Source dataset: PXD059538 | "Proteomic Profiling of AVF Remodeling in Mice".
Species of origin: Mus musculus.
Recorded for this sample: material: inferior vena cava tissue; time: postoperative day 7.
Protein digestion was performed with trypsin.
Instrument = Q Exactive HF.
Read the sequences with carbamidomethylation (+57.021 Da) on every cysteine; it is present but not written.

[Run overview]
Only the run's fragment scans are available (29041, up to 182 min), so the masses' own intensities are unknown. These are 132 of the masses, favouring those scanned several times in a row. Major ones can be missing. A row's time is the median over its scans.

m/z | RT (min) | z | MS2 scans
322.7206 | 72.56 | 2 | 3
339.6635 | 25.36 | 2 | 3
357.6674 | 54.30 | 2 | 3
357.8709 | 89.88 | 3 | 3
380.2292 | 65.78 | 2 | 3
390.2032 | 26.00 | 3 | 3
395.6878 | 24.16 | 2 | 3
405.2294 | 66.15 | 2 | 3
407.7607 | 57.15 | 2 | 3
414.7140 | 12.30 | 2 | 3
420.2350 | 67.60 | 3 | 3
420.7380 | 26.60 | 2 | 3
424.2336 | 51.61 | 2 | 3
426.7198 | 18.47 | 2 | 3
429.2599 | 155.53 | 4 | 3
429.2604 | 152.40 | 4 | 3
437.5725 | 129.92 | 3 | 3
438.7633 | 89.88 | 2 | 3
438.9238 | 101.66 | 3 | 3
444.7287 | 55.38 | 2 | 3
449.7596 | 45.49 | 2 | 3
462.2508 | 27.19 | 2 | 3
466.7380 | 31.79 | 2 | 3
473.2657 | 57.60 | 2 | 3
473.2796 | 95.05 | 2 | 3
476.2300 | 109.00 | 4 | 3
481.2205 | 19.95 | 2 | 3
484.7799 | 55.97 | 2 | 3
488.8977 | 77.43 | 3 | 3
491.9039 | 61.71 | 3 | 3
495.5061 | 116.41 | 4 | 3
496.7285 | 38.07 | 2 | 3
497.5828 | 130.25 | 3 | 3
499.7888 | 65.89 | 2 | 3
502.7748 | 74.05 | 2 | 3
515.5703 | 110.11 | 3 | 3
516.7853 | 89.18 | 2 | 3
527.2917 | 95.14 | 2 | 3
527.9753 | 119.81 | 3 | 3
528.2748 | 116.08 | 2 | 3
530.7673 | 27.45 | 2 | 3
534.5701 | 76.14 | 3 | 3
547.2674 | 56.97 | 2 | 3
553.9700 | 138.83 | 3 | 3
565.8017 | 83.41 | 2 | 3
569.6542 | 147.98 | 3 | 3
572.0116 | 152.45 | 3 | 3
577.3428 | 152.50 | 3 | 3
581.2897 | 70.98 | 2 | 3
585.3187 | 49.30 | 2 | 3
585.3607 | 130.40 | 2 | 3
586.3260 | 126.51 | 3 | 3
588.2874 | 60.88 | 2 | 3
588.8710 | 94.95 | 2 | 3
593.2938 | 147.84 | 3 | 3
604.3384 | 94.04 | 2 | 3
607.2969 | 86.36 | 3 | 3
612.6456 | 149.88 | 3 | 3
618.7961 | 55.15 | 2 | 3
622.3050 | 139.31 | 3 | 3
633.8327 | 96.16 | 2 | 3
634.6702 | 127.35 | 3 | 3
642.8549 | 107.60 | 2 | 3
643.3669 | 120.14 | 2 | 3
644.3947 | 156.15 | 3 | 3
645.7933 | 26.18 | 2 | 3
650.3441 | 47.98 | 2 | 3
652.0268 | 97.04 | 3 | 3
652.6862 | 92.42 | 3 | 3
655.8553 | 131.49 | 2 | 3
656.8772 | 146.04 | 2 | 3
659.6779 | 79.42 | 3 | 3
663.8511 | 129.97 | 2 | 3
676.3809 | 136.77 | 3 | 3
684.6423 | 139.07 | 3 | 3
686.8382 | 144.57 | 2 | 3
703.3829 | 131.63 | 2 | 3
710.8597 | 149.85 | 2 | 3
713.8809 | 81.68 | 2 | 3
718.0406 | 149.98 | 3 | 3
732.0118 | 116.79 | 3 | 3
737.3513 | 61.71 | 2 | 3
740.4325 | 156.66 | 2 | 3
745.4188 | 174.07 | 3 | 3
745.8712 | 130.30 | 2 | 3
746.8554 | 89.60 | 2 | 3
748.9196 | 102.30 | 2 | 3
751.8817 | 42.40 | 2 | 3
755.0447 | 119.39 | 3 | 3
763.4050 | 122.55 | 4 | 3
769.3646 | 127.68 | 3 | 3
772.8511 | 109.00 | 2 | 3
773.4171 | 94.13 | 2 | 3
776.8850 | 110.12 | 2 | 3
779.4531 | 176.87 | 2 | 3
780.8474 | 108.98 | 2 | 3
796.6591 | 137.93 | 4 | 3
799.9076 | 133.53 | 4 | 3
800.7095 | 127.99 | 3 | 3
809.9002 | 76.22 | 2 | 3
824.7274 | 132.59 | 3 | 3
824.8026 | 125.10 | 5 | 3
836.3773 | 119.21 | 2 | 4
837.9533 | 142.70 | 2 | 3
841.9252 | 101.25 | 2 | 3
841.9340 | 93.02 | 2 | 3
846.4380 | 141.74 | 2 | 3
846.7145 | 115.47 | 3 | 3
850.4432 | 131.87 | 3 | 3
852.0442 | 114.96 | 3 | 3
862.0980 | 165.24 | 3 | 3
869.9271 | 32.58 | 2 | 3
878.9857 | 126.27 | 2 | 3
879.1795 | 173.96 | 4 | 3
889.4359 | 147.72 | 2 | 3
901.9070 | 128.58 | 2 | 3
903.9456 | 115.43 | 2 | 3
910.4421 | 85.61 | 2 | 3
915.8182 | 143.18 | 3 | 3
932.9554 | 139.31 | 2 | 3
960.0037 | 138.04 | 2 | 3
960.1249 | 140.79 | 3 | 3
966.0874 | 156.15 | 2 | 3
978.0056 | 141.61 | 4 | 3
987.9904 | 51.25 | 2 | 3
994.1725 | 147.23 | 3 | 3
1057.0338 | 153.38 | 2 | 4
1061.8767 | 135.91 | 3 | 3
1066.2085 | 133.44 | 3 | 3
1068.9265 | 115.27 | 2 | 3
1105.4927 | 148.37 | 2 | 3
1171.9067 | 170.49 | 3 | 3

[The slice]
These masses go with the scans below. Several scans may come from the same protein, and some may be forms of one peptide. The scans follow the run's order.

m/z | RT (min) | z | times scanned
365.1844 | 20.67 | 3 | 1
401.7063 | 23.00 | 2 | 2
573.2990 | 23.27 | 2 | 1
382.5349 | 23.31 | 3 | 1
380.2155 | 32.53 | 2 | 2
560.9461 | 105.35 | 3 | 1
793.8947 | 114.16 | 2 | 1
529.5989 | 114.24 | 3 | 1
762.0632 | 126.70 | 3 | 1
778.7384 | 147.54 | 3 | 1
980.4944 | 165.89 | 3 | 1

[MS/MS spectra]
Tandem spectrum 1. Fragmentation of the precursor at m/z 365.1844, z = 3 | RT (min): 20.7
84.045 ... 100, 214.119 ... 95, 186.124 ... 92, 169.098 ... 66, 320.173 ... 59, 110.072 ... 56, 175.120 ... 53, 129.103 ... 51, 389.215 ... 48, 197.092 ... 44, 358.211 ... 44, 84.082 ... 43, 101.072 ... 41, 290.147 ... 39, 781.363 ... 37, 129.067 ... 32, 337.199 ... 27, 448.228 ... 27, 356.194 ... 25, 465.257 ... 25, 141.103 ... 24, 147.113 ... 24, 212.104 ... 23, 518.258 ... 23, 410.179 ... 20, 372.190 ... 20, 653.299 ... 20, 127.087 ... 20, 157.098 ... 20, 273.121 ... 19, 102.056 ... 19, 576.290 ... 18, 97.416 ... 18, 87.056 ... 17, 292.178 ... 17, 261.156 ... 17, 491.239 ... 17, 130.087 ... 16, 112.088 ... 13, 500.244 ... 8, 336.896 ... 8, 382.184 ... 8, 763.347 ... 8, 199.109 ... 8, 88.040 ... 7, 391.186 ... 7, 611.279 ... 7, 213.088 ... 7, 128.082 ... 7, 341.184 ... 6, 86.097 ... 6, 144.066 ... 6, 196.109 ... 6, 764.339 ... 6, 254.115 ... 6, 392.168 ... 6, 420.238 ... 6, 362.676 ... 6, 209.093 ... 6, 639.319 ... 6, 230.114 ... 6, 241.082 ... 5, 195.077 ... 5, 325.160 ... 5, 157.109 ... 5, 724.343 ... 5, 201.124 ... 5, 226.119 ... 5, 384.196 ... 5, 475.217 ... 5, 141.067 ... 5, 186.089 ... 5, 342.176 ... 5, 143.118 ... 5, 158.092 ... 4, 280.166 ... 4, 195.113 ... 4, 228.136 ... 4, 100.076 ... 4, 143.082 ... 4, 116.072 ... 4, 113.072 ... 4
Annotation:
- imm E-H2O, 84.045
- imm D, 88.040
- imm Q, 101.072
- imm E, 102.056
- imm R-NH3, 112.088
- y1-H2O, 157.109
- y1-NH3, 158.092
- y1, 175.120
- y3++, 195.113
- y2-NH3, 273.121
- y2, 290.147
- a2, 292.178
- b2, 320.173
- y3-NH3, 372.190
- y3, 389.215
- a3, 420.238
- b3, 448.228
- y4-H2O, 500.244
- y4, 518.258
- b4, 576.290
Hits:
1) RYQQEVDR - confident, 99%

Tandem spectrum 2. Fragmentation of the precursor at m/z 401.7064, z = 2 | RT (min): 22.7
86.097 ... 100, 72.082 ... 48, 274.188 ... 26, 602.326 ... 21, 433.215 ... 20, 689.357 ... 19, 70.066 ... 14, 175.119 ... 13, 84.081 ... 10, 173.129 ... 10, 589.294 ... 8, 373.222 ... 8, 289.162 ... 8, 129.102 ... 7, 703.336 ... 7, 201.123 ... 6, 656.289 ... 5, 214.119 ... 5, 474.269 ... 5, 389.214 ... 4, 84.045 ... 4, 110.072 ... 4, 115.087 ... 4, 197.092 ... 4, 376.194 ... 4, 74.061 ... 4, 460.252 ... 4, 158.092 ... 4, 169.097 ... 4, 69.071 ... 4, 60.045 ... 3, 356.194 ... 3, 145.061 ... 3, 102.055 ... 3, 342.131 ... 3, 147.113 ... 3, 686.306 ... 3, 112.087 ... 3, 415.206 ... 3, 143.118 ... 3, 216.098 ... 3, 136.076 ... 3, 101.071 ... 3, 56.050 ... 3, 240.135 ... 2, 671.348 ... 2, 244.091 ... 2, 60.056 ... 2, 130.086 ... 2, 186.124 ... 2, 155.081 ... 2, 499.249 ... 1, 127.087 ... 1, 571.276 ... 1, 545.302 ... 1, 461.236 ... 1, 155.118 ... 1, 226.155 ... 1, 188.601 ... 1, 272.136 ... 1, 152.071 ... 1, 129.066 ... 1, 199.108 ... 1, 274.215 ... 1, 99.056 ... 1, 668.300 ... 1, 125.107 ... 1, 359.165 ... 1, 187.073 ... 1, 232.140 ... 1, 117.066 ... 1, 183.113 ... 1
Annotation:
- imm V, 72.082
- imm E-H2O, 84.045
- imm E, 102.055
- imm R-NH3, 112.087
- y1-NH3, 158.092
- y1, 175.119
- a2, 186.124
- b2-NH3, 197.092
- b2, 214.119
- y2, 274.188
- y3, 389.214
- y4, 460.252
- y5, 589.294
- y6-NH3, 686.306
- y6, 703.336
Hits:
1) VNEADVR - confident, 99%

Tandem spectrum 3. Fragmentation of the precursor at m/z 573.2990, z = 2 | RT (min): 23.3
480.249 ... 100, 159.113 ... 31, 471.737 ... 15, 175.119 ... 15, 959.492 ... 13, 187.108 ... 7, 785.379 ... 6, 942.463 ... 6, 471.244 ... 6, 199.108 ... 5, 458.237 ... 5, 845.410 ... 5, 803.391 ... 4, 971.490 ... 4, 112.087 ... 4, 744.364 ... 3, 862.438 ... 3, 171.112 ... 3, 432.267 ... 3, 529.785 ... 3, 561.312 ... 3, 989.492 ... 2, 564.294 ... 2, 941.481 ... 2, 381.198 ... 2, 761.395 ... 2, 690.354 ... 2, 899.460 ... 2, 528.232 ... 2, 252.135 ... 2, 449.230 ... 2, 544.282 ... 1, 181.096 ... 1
Annotation:
- imm R-NH3, 112.087
- a2, 159.113
- int PT-CO, 171.112
- y1, 175.119
- int PT-H2O, 181.096
- b2, 187.108
- int PT, 199.108
- y6++, 381.198
- y3, 432.267
- y8-H2O++, 471.244
- y8-NH3++, 471.737
- y8++, 480.249
- int PTAEE, 528.232
- y9++, 529.785
- y4-NH3, 544.282
- y4, 561.312
- precursor-H2O++, 564.294
- y5, 690.354
- y6-NH3, 744.364
- y6, 761.395
- y7-NH3, 845.410
- y7, 862.438
- y8-H2O, 941.481
- y8-NH3, 942.463
- y8, 959.492
Hits:
1) SVPTAEETRR - confident, 99%

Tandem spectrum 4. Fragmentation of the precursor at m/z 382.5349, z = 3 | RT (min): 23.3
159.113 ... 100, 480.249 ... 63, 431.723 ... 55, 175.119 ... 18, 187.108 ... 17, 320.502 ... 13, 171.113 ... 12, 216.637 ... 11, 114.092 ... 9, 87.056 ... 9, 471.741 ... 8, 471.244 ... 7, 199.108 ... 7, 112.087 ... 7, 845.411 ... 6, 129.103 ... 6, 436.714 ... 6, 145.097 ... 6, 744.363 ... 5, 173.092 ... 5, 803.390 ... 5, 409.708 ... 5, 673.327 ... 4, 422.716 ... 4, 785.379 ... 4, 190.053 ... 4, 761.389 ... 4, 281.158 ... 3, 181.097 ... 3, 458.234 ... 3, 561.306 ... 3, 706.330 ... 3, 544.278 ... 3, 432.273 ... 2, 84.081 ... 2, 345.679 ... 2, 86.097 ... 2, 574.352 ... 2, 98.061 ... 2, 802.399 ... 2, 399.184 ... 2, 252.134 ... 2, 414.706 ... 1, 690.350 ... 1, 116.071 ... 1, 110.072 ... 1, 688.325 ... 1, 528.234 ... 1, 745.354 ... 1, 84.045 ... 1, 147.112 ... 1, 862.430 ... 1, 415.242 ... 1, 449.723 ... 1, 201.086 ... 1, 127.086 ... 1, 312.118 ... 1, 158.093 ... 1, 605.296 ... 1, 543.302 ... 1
The same neutral mass as scan 3, in a different charge state and at about the same time. Shared peaks include that scan's b2, y1, y3, y4, y5, y6, y7 and y8++.
Annotation:
- imm E-H2O, 84.045
- imm R-NH3, 112.087
- int TA-CO, 145.097
- y1-NH3, 158.093
- a2, 159.113
- int PT-CO, 171.113
- int TA, 173.092
- y1, 175.119
- int PT-H2O, 181.097
- b2, 187.108
- int PT, 199.108
- int AE, 201.086
- y3++, 216.637
- y4++, 281.158
- y8+++, 320.502
- y5++, 345.679
- y3-NH3, 415.242
- y7-H2O++, 422.716
- y7++, 431.723
- y3, 432.273
- y8-H2O++, 471.244
- y8-NH3++, 471.741
- y8++, 480.249
- y4-H2O, 543.302
- y4-NH3, 544.278
- y4, 561.306
- y5-NH3, 673.327
- y5, 690.350
- y6-NH3, 744.363
- y6, 761.389
- y7-NH3, 845.411
- y7, 862.430
Hits:
1) SVPTAEETRR - confident, 99%

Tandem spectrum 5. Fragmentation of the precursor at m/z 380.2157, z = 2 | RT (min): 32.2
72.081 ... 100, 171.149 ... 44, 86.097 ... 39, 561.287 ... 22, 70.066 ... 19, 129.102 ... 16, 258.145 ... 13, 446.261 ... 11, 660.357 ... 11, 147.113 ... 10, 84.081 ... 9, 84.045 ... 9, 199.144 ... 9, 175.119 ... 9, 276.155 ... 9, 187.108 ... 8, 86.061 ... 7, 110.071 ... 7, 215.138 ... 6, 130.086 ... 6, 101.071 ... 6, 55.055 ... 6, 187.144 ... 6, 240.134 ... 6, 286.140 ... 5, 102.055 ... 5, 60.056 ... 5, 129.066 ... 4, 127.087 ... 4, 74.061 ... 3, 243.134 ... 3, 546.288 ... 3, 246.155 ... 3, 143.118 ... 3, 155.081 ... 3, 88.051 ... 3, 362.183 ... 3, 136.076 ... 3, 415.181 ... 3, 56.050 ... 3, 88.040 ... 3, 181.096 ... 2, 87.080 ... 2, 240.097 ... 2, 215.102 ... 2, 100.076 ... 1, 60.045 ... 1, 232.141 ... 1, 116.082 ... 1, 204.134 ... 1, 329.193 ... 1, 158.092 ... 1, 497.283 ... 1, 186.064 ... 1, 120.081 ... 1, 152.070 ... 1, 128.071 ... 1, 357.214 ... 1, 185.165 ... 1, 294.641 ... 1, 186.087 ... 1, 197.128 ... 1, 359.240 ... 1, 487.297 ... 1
Annotation:
- imm V, 72.081
- imm E-H2O, 84.045
- imm K-NH3, 84.081
- imm L/I, 86.097
- imm D, 88.040
- imm E, 102.055
- y1-H2O, 129.102
- y1-NH3, 130.086
- y1, 147.113
- a2, 171.149
- int VD-CO, 187.108
- b2, 199.144
- int VD, 215.102
- int LE-CO, 215.138
- int LE, 243.134
- y2-H2O, 258.145
- y2, 276.155
- int DGL, 286.140
- int DGLE, 415.181
- y4, 446.261
- y5, 561.287
- y6, 660.357
Hits:
1) VVDGLEK - confident, 98%

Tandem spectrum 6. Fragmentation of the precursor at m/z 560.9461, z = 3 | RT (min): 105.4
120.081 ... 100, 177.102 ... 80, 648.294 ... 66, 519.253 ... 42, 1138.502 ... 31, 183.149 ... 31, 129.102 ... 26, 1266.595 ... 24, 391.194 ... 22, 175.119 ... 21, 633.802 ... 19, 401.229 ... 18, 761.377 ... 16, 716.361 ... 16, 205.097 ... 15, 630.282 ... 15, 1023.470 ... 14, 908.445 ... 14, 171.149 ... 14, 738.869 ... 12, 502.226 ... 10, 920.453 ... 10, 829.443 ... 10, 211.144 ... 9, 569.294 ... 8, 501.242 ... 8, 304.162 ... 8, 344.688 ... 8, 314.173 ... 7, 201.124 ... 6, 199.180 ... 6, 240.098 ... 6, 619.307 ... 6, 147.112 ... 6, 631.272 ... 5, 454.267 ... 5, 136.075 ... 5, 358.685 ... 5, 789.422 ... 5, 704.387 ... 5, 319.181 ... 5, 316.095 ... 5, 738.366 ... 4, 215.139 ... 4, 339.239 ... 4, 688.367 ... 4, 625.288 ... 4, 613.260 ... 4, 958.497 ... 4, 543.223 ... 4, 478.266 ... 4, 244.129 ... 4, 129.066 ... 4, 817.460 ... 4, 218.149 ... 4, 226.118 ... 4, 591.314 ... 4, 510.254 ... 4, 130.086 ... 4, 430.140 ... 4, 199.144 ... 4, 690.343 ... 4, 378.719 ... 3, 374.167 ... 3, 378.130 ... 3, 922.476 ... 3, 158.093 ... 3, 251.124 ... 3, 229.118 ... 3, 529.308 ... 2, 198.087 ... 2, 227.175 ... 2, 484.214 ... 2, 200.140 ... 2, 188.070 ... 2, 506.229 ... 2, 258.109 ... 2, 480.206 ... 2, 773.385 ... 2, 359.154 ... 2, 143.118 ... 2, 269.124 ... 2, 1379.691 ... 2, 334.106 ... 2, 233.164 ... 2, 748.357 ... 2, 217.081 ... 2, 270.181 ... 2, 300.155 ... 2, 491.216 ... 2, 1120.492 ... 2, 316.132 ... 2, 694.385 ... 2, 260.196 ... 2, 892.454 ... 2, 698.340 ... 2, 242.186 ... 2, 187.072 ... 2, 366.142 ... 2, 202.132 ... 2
Annotation:
- imm F, 120.081
- y1-NH3, 158.093
- y1, 175.119
- a2, 177.102
- int PI-CO, 183.149
- b2, 205.097
- int PI, 211.144
- int SE, 217.081
- int EQ-H2O, 240.098
- int IK, 242.186
- int KD, 244.129
- y4-H2O++, 251.124
- int EQ, 258.109
- y2, 304.162
- int PIK, 339.239
- int KDD, 359.154
- y3-NH3, 374.167
- int DDF, 378.130
- y3, 391.194
- int PIKD, 454.267
- int DDFL, 491.216
- y4-H2O, 501.242
- y4-NH3, 502.226
- y4, 519.253
- int PIKDD, 569.294
- y10-NH3++, 625.288
- y5-H2O, 630.282
- y5-NH3, 631.272
- y10++, 633.802
- y5, 648.294
- y11++, 690.343
- int PIKDDF, 716.361
- y12++, 738.869
- y6, 761.377
- b7, 773.385
- a8, 892.454
- y7, 908.445
- b8, 920.453
- y8, 1023.470
- y9-H2O, 1120.492
- y9, 1138.502
- y10, 1266.595
- y11, 1379.691
Hits:
1) GFPIKDDFLEQSER - confident, 99%

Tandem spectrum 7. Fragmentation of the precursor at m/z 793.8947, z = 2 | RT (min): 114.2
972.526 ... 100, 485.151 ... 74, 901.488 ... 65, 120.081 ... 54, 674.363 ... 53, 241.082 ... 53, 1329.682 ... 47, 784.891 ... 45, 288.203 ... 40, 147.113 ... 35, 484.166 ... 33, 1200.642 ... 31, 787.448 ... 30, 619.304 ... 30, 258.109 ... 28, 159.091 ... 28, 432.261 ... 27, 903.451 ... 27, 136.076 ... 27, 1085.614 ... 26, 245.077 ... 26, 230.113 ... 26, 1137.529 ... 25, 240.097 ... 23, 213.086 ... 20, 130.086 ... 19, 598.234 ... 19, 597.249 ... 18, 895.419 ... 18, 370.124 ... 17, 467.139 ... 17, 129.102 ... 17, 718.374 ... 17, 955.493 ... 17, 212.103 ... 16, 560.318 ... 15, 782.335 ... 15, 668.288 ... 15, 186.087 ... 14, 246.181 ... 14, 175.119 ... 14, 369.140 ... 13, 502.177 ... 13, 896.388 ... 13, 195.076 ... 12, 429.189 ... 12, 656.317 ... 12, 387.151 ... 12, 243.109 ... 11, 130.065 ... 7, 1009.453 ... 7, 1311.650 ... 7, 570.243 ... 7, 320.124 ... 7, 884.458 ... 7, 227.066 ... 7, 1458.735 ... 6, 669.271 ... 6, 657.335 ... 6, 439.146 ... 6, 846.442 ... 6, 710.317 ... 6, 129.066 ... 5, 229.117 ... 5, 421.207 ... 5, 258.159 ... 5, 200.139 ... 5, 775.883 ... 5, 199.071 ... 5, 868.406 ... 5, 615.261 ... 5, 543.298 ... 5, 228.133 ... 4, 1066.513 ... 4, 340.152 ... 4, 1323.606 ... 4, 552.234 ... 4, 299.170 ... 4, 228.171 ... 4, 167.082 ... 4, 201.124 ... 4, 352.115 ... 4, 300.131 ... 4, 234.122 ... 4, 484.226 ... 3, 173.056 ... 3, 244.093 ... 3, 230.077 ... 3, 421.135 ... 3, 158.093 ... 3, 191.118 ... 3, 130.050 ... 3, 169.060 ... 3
Annotation:
- y1-H2O, 129.102
- y1-NH3, 130.086
- y1, 147.113
- int AN-CO, 158.093
- imm W, 159.091
- int AN, 186.087
- int NI-CO, 200.139
- int DL-CO, 201.124
- int ED-H2O, 227.066
- int NI, 228.133
- y2-H2O, 228.171
- int DL, 229.117
- a2, 230.113
- b2-H2O, 240.097
- b2-NH3, 241.082
- int NQ, 243.109
- int ED, 245.077
- y2, 246.181
- b2, 258.109
- int LAN, 299.170
- b3-H2O, 369.140
- b3-NH3, 370.124
- b3, 387.151
- int NQW, 429.189
- y3, 432.261
- b4-H2O, 484.166
- b4-NH3, 485.151
- b4, 502.177
- y4-NH3, 543.298
- y4, 560.318
- b5-H2O, 597.249
- b5-NH3, 598.234
- b5, 615.261
- y5-NH3, 657.335
- b6-H2O, 668.288
- b6-NH3, 669.271
- y5, 674.363
- b7-H2O, 782.335
- precursor-H2O++, 784.891
- y6, 787.448
- y7-NH3, 884.458
- b8-H2O, 895.419
- y7, 901.488
- y8-NH3, 955.493
- y8, 972.526
- b9-H2O, 1009.453
- y9, 1085.614
- b10-H2O, 1137.529
- y10, 1200.642
- b11-H2O, 1323.606
- y11, 1329.682
- y12, 1458.735
Hits:
1) QEEDLANINQWVK - confident, 99%

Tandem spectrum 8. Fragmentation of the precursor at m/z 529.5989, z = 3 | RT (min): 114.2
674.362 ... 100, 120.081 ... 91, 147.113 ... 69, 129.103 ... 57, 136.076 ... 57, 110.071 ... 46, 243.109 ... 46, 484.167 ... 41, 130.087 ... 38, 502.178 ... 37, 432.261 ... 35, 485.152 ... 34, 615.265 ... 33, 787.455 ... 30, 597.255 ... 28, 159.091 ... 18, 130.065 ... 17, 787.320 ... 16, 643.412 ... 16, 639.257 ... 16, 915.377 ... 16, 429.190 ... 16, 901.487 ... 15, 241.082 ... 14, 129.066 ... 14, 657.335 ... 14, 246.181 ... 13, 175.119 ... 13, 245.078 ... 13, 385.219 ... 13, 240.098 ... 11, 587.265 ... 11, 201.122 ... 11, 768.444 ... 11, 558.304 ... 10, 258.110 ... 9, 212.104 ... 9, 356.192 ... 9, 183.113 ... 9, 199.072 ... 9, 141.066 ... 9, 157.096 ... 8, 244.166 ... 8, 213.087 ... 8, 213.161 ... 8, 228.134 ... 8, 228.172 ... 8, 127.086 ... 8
The same neutral mass as scan 7, in a different charge state and at about the same time. The peaks in common include scan 7's b4, b5, y1, y2, y3, y5, y6 and y7.
Annotation:
- y1-H2O, 129.103
- y1-NH3, 130.087
- y1, 147.113
- imm W, 159.091
- int NI, 228.134
- y2-H2O, 228.172
- b2-H2O, 240.098
- b2-NH3, 241.082
- int NQ, 243.109
- int ED, 245.078
- y2, 246.181
- b2, 258.110
- int INQ, 356.192
- int NQW, 429.190
- y3, 432.261
- b4-H2O, 484.167
- b4-NH3, 485.152
- b4, 502.178
- a5, 587.265
- b5-H2O, 597.255
- b5, 615.265
- y5-NH3, 657.335
- y5, 674.362
- y6, 787.455
- y7, 901.487
Hits:
1) QEEDLANINQWVK - confident, 99%

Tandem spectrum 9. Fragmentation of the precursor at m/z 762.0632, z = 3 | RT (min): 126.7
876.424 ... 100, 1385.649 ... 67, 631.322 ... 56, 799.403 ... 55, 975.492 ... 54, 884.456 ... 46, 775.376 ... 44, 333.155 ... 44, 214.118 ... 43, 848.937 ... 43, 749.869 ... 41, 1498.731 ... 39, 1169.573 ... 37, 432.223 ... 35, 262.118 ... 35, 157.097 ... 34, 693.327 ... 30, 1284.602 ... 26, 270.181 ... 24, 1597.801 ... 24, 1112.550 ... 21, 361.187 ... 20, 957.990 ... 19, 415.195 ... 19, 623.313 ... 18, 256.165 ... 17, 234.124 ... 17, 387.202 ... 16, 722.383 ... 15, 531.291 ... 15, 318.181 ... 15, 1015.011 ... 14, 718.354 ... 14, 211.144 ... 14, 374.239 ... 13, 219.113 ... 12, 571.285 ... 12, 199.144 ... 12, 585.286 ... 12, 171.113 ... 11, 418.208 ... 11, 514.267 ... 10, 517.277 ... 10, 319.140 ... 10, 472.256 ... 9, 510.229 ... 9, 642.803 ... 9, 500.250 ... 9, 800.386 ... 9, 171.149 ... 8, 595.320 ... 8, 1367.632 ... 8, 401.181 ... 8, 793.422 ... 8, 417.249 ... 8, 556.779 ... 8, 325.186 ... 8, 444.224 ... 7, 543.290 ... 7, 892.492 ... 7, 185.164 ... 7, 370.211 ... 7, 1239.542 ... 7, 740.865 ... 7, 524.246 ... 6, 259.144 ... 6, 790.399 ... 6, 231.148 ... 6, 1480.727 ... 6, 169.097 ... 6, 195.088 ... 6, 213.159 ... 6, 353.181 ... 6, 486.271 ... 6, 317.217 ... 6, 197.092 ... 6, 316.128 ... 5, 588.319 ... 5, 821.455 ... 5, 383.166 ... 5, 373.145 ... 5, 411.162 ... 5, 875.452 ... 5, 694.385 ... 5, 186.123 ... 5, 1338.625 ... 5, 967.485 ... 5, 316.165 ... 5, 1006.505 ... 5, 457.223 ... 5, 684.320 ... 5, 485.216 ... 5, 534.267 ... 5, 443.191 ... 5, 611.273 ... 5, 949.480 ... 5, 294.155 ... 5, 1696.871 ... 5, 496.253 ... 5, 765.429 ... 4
Annotation:
- b2, 157.097
- int AV, 171.113
- int VV-CO, 171.149
- int VI-CO, 185.164
- int VN-CO, 186.123
- int GH, 195.088
- int VV, 199.144
- int VI, 213.159
- int VN, 214.118
- int FA, 219.113
- int NF-CO, 234.124
- b3, 256.165
- int NF, 262.118
- int AVV, 270.181
- int GHV, 294.155
- y6++, 316.165
- y3, 317.217
- int FAV, 318.181
- int NFA, 333.155
- b4-NH3, 353.181
- int VNF, 361.187
- b4, 370.211
- y4, 374.239
- int TDGH, 411.162
- int FAVV, 417.249
- int VNFA, 432.223
- int PCGGI, 485.216
- b5-NH3, 500.250
- b5, 517.277
- y5, 534.267
- y11++, 556.779
- b6-NH3, 571.285
- y12++, 585.286
- b6, 588.319
- y6, 631.322
- y13++, 642.803
- y14-H2O++, 684.320
- y14++, 693.327
- y7, 718.354
- y15-H2O++, 740.865
- y15++, 749.869
- y8, 775.376
- y16-H2O++, 790.399
- y16++, 799.403
- y17++, 848.937
- y18-H2O++, 875.452
- y9, 876.424
- y18++, 884.456
- y19-NH3++, 949.480
- y19++, 957.990
- y10, 975.492
- y20-NH3++, 1006.505
- y20++, 1015.011
- y11, 1112.550
- y12, 1169.573
- y13, 1284.602
- y14-H2O, 1367.632
- y14, 1385.649
- y15-H2O, 1480.727
- y15, 1498.731
- y16, 1597.801
- y17, 1696.871
Hits:
1) GVVNFAVVITDGHVTGSPCGGIK - confident, 99%

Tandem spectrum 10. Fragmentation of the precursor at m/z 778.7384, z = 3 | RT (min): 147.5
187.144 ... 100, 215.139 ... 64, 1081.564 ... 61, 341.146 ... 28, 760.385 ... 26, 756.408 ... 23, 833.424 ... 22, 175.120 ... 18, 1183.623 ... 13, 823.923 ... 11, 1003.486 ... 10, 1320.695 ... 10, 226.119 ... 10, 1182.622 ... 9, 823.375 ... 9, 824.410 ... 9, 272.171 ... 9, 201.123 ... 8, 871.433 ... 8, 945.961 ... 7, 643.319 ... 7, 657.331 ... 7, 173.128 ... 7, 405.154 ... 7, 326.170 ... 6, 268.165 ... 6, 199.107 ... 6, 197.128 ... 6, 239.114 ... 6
Annotation: no assignments
Hits: unknown

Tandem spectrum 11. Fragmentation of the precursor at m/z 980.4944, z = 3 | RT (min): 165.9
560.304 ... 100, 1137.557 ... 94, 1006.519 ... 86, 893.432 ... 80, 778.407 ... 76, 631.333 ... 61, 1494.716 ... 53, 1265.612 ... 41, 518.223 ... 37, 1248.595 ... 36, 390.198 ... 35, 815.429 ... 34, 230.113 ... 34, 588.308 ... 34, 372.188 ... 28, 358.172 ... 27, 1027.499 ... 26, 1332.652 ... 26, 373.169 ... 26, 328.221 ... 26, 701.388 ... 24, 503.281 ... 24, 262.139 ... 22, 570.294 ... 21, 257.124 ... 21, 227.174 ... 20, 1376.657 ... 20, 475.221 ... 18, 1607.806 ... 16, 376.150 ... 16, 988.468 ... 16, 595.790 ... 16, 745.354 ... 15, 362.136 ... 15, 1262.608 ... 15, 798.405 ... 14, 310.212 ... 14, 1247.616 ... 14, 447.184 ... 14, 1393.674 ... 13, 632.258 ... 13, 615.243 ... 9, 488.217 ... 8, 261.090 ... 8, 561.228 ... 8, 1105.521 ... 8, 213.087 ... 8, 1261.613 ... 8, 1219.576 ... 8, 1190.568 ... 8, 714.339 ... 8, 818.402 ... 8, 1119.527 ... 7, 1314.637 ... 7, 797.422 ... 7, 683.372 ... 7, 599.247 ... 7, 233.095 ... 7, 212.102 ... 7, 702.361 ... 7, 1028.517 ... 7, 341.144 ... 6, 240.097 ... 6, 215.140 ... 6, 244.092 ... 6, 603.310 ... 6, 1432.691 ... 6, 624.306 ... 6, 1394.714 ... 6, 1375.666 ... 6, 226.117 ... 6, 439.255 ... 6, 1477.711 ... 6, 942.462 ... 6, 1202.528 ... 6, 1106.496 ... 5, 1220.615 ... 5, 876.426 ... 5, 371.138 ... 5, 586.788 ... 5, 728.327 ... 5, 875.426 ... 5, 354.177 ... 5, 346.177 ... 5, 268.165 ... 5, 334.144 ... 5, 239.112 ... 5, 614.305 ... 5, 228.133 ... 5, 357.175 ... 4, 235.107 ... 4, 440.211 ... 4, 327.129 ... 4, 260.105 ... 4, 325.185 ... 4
Annotation:
- int NP, 212.102
- int PD, 213.087
- int LT, 215.140
- b2, 227.174
- int IN, 228.133
- int TQ, 230.113
- int TM, 233.095
- int YA, 235.107
- int QD, 244.092
- int QQ, 257.124
- int QM, 260.105
- int ME, 261.090
- y2, 262.139
- b3-H2O, 310.212
- int INP, 325.185
- int NPD, 327.129
- b3, 328.221
- int LTM, 346.177
- int EIN, 357.175
- int TQQ, 358.172
- int TME, 362.136
- y3-H2O, 372.188
- y3-NH3, 373.169
- int PDY, 376.150
- y3, 390.198
- int INPD, 440.211
- int PDYA, 447.184
- int LTME, 475.221
- int MEIN, 488.217
- y4, 503.281
- int PDYAA, 518.223
- y5, 560.304
- b5-H2O, 570.294
- b5, 588.308
- y6-NH3, 614.305
- y11-H2O++, 624.306
- y6, 631.333
- b6-H2O, 683.372
- b6, 701.388
- y7, 778.407
- b7-H2O, 797.422
- b7-NH3, 798.405
- b7, 815.429
- y8-H2O, 875.426
- y8-H2O 13C, 876.426
- y8, 893.432
- y9, 1006.519
- b9, 1027.499
- y10, 1137.557
- b10, 1190.568
- y11-H2O, 1247.616
- y11-NH3, 1248.595
- b11, 1261.613
- y11, 1265.612
- b12-H2O, 1314.637
- b12, 1332.652
- y12-H2O, 1375.666
- y12-NH3, 1376.657
- y12, 1393.674
- y13-NH3, 1477.711
- y13, 1494.716
- y14, 1607.806
Hits:
1) LLTMEINPDYAAITQQMLDFAGLQDK - probable, 90%

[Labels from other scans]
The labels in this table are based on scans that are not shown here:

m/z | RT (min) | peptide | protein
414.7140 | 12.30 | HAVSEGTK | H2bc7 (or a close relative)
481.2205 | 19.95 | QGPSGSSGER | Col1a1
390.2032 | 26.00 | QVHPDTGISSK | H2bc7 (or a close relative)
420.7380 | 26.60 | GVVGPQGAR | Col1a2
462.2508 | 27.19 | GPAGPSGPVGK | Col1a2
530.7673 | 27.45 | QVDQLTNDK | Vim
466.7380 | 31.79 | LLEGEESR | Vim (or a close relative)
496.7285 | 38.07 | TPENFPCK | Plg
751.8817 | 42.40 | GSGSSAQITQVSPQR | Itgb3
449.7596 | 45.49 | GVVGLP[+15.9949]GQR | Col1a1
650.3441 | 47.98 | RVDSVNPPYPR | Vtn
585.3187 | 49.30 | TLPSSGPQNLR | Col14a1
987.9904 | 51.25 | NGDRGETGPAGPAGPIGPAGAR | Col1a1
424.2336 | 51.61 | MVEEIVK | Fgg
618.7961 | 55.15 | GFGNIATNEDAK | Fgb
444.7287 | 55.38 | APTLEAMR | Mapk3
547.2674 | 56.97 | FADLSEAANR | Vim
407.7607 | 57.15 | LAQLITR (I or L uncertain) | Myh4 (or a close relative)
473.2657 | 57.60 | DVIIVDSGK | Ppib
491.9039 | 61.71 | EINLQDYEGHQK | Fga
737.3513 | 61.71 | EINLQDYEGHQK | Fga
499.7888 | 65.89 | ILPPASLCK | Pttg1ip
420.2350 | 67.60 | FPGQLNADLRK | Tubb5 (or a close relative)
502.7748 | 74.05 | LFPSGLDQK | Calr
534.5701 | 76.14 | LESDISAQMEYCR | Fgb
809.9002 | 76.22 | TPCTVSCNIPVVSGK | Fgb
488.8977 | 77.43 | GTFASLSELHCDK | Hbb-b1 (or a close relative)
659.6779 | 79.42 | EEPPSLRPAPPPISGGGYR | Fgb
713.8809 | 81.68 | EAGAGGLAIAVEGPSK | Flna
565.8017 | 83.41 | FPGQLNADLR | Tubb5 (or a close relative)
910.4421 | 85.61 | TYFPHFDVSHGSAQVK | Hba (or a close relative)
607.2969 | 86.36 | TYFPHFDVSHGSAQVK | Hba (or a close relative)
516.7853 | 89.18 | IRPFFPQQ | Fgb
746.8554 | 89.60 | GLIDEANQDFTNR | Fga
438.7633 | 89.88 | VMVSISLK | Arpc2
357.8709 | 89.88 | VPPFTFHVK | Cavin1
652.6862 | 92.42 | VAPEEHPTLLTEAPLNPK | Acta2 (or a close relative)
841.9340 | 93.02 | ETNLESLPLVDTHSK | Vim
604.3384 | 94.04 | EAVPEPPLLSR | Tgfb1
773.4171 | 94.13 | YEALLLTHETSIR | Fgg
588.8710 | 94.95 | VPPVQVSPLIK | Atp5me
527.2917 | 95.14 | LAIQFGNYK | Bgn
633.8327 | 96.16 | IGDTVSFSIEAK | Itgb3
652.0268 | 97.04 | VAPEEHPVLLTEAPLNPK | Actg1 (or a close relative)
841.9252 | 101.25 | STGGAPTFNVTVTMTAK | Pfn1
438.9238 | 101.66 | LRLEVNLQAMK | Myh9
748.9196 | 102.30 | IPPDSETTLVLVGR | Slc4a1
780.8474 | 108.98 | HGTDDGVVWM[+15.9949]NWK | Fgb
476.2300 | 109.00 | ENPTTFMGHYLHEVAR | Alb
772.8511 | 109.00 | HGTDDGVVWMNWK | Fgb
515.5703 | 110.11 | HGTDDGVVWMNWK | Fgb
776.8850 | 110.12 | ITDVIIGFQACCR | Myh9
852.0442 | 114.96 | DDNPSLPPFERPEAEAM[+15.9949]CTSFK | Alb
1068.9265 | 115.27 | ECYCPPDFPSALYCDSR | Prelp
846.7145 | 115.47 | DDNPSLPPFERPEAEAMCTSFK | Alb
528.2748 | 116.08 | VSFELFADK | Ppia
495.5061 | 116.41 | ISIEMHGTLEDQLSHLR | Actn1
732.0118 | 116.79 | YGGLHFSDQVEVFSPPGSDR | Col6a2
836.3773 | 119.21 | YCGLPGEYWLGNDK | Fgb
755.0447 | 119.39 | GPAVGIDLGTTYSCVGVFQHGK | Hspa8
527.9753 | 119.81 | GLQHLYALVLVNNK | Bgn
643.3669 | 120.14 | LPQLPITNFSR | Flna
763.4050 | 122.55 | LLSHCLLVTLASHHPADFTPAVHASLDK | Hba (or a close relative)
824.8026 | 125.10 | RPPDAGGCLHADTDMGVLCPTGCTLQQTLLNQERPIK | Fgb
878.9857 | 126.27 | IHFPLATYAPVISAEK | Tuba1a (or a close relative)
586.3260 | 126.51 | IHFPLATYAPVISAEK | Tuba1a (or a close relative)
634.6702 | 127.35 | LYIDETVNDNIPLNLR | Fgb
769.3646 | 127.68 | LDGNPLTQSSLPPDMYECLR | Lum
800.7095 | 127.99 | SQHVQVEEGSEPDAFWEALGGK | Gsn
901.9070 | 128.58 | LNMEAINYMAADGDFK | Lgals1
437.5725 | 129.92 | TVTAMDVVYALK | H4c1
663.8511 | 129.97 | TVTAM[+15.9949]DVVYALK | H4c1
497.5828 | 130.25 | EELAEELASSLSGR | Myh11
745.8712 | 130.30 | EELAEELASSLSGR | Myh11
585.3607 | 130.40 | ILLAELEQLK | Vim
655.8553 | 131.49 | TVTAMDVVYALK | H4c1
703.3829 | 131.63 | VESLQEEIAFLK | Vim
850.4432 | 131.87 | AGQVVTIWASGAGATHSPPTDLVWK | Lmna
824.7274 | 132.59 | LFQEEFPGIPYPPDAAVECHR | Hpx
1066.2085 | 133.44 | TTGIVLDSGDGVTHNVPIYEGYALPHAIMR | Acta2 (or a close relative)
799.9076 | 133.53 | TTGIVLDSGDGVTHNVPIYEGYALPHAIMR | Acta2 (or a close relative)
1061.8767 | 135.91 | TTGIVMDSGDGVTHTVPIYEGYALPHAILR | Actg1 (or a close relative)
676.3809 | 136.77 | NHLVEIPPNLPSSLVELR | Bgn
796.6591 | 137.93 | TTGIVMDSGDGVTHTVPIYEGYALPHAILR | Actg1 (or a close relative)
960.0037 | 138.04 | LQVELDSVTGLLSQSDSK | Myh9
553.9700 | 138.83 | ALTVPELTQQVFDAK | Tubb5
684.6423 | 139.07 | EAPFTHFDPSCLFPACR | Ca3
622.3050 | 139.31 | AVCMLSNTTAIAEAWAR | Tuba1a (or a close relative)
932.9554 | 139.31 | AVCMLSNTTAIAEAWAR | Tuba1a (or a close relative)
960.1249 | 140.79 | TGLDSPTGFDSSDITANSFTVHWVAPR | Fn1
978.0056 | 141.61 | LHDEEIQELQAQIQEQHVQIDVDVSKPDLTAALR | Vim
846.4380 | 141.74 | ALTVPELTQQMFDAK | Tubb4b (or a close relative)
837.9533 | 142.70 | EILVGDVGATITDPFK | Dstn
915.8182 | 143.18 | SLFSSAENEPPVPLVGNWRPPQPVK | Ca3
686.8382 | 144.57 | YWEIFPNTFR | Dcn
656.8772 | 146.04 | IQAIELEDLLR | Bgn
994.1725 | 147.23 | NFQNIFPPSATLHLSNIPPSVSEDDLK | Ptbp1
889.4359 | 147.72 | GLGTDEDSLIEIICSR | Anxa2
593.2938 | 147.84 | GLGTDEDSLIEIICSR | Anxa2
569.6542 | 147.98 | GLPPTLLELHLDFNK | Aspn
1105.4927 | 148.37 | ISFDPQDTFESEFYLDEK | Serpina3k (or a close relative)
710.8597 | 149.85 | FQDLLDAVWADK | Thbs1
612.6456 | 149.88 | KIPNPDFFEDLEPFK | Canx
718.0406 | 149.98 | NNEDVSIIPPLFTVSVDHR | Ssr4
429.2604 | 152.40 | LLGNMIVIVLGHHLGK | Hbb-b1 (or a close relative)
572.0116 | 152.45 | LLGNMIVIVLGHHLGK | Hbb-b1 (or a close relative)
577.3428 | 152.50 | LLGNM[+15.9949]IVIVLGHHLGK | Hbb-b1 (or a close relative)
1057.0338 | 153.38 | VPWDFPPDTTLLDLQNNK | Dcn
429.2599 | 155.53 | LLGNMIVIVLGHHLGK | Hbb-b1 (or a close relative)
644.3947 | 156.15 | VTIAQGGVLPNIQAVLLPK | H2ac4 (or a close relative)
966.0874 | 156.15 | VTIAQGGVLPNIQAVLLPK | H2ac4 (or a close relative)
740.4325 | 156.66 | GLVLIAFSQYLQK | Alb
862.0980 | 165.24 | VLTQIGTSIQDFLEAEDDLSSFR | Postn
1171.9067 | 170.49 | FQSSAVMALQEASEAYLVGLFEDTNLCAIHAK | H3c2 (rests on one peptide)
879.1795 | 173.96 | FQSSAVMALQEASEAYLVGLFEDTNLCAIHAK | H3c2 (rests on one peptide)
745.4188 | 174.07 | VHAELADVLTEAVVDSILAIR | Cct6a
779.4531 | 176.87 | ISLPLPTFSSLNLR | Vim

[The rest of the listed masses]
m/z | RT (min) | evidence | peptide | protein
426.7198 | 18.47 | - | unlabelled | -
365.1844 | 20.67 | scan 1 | RYQQEVDR | Kif5b (or a close relative)
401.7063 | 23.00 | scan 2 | VNEADVR | Dlg1
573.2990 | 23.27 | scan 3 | SVPTAEETRR | Serpinf2
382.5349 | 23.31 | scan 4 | SVPTAEETRR | Serpinf2
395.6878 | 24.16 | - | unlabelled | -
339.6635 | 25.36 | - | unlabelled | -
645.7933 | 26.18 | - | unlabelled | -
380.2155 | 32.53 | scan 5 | VVDGLEK | Comt
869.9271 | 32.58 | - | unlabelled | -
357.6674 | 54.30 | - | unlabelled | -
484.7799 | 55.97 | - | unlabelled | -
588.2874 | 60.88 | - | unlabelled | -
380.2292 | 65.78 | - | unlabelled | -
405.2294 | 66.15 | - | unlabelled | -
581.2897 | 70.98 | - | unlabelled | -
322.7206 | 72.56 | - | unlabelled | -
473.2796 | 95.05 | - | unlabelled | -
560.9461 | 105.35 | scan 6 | GFPIKDDFLEQSER | Serpinf2
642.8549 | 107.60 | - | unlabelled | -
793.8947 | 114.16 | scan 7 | QEEDLANINQWVK | Serpinf2
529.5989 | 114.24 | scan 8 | QEEDLANINQWVK | Serpinf2
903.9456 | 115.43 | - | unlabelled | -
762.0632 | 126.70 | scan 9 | GVVNFAVVITDGHVTGSPCGGIK | Col6a2
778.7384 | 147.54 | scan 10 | unlabelled | -
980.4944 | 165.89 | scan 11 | LLTMEINPDYAAITQQMLDFAGLQDK | Comt

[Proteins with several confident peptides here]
- Scans 3, 4, 6, 7 and 8: 3 peptides of Alpha-2-antiplasmin (Serpinf2, Q61247). These scans cover residues 72-81, 171-184 and 197-209 of its 491 residues.
- Scans 5 and 11: 2 peptides of Catechol O-methyltransferase (Comt, O88587). These scans cover residues 129-154 and 246-252 of its 265 residues.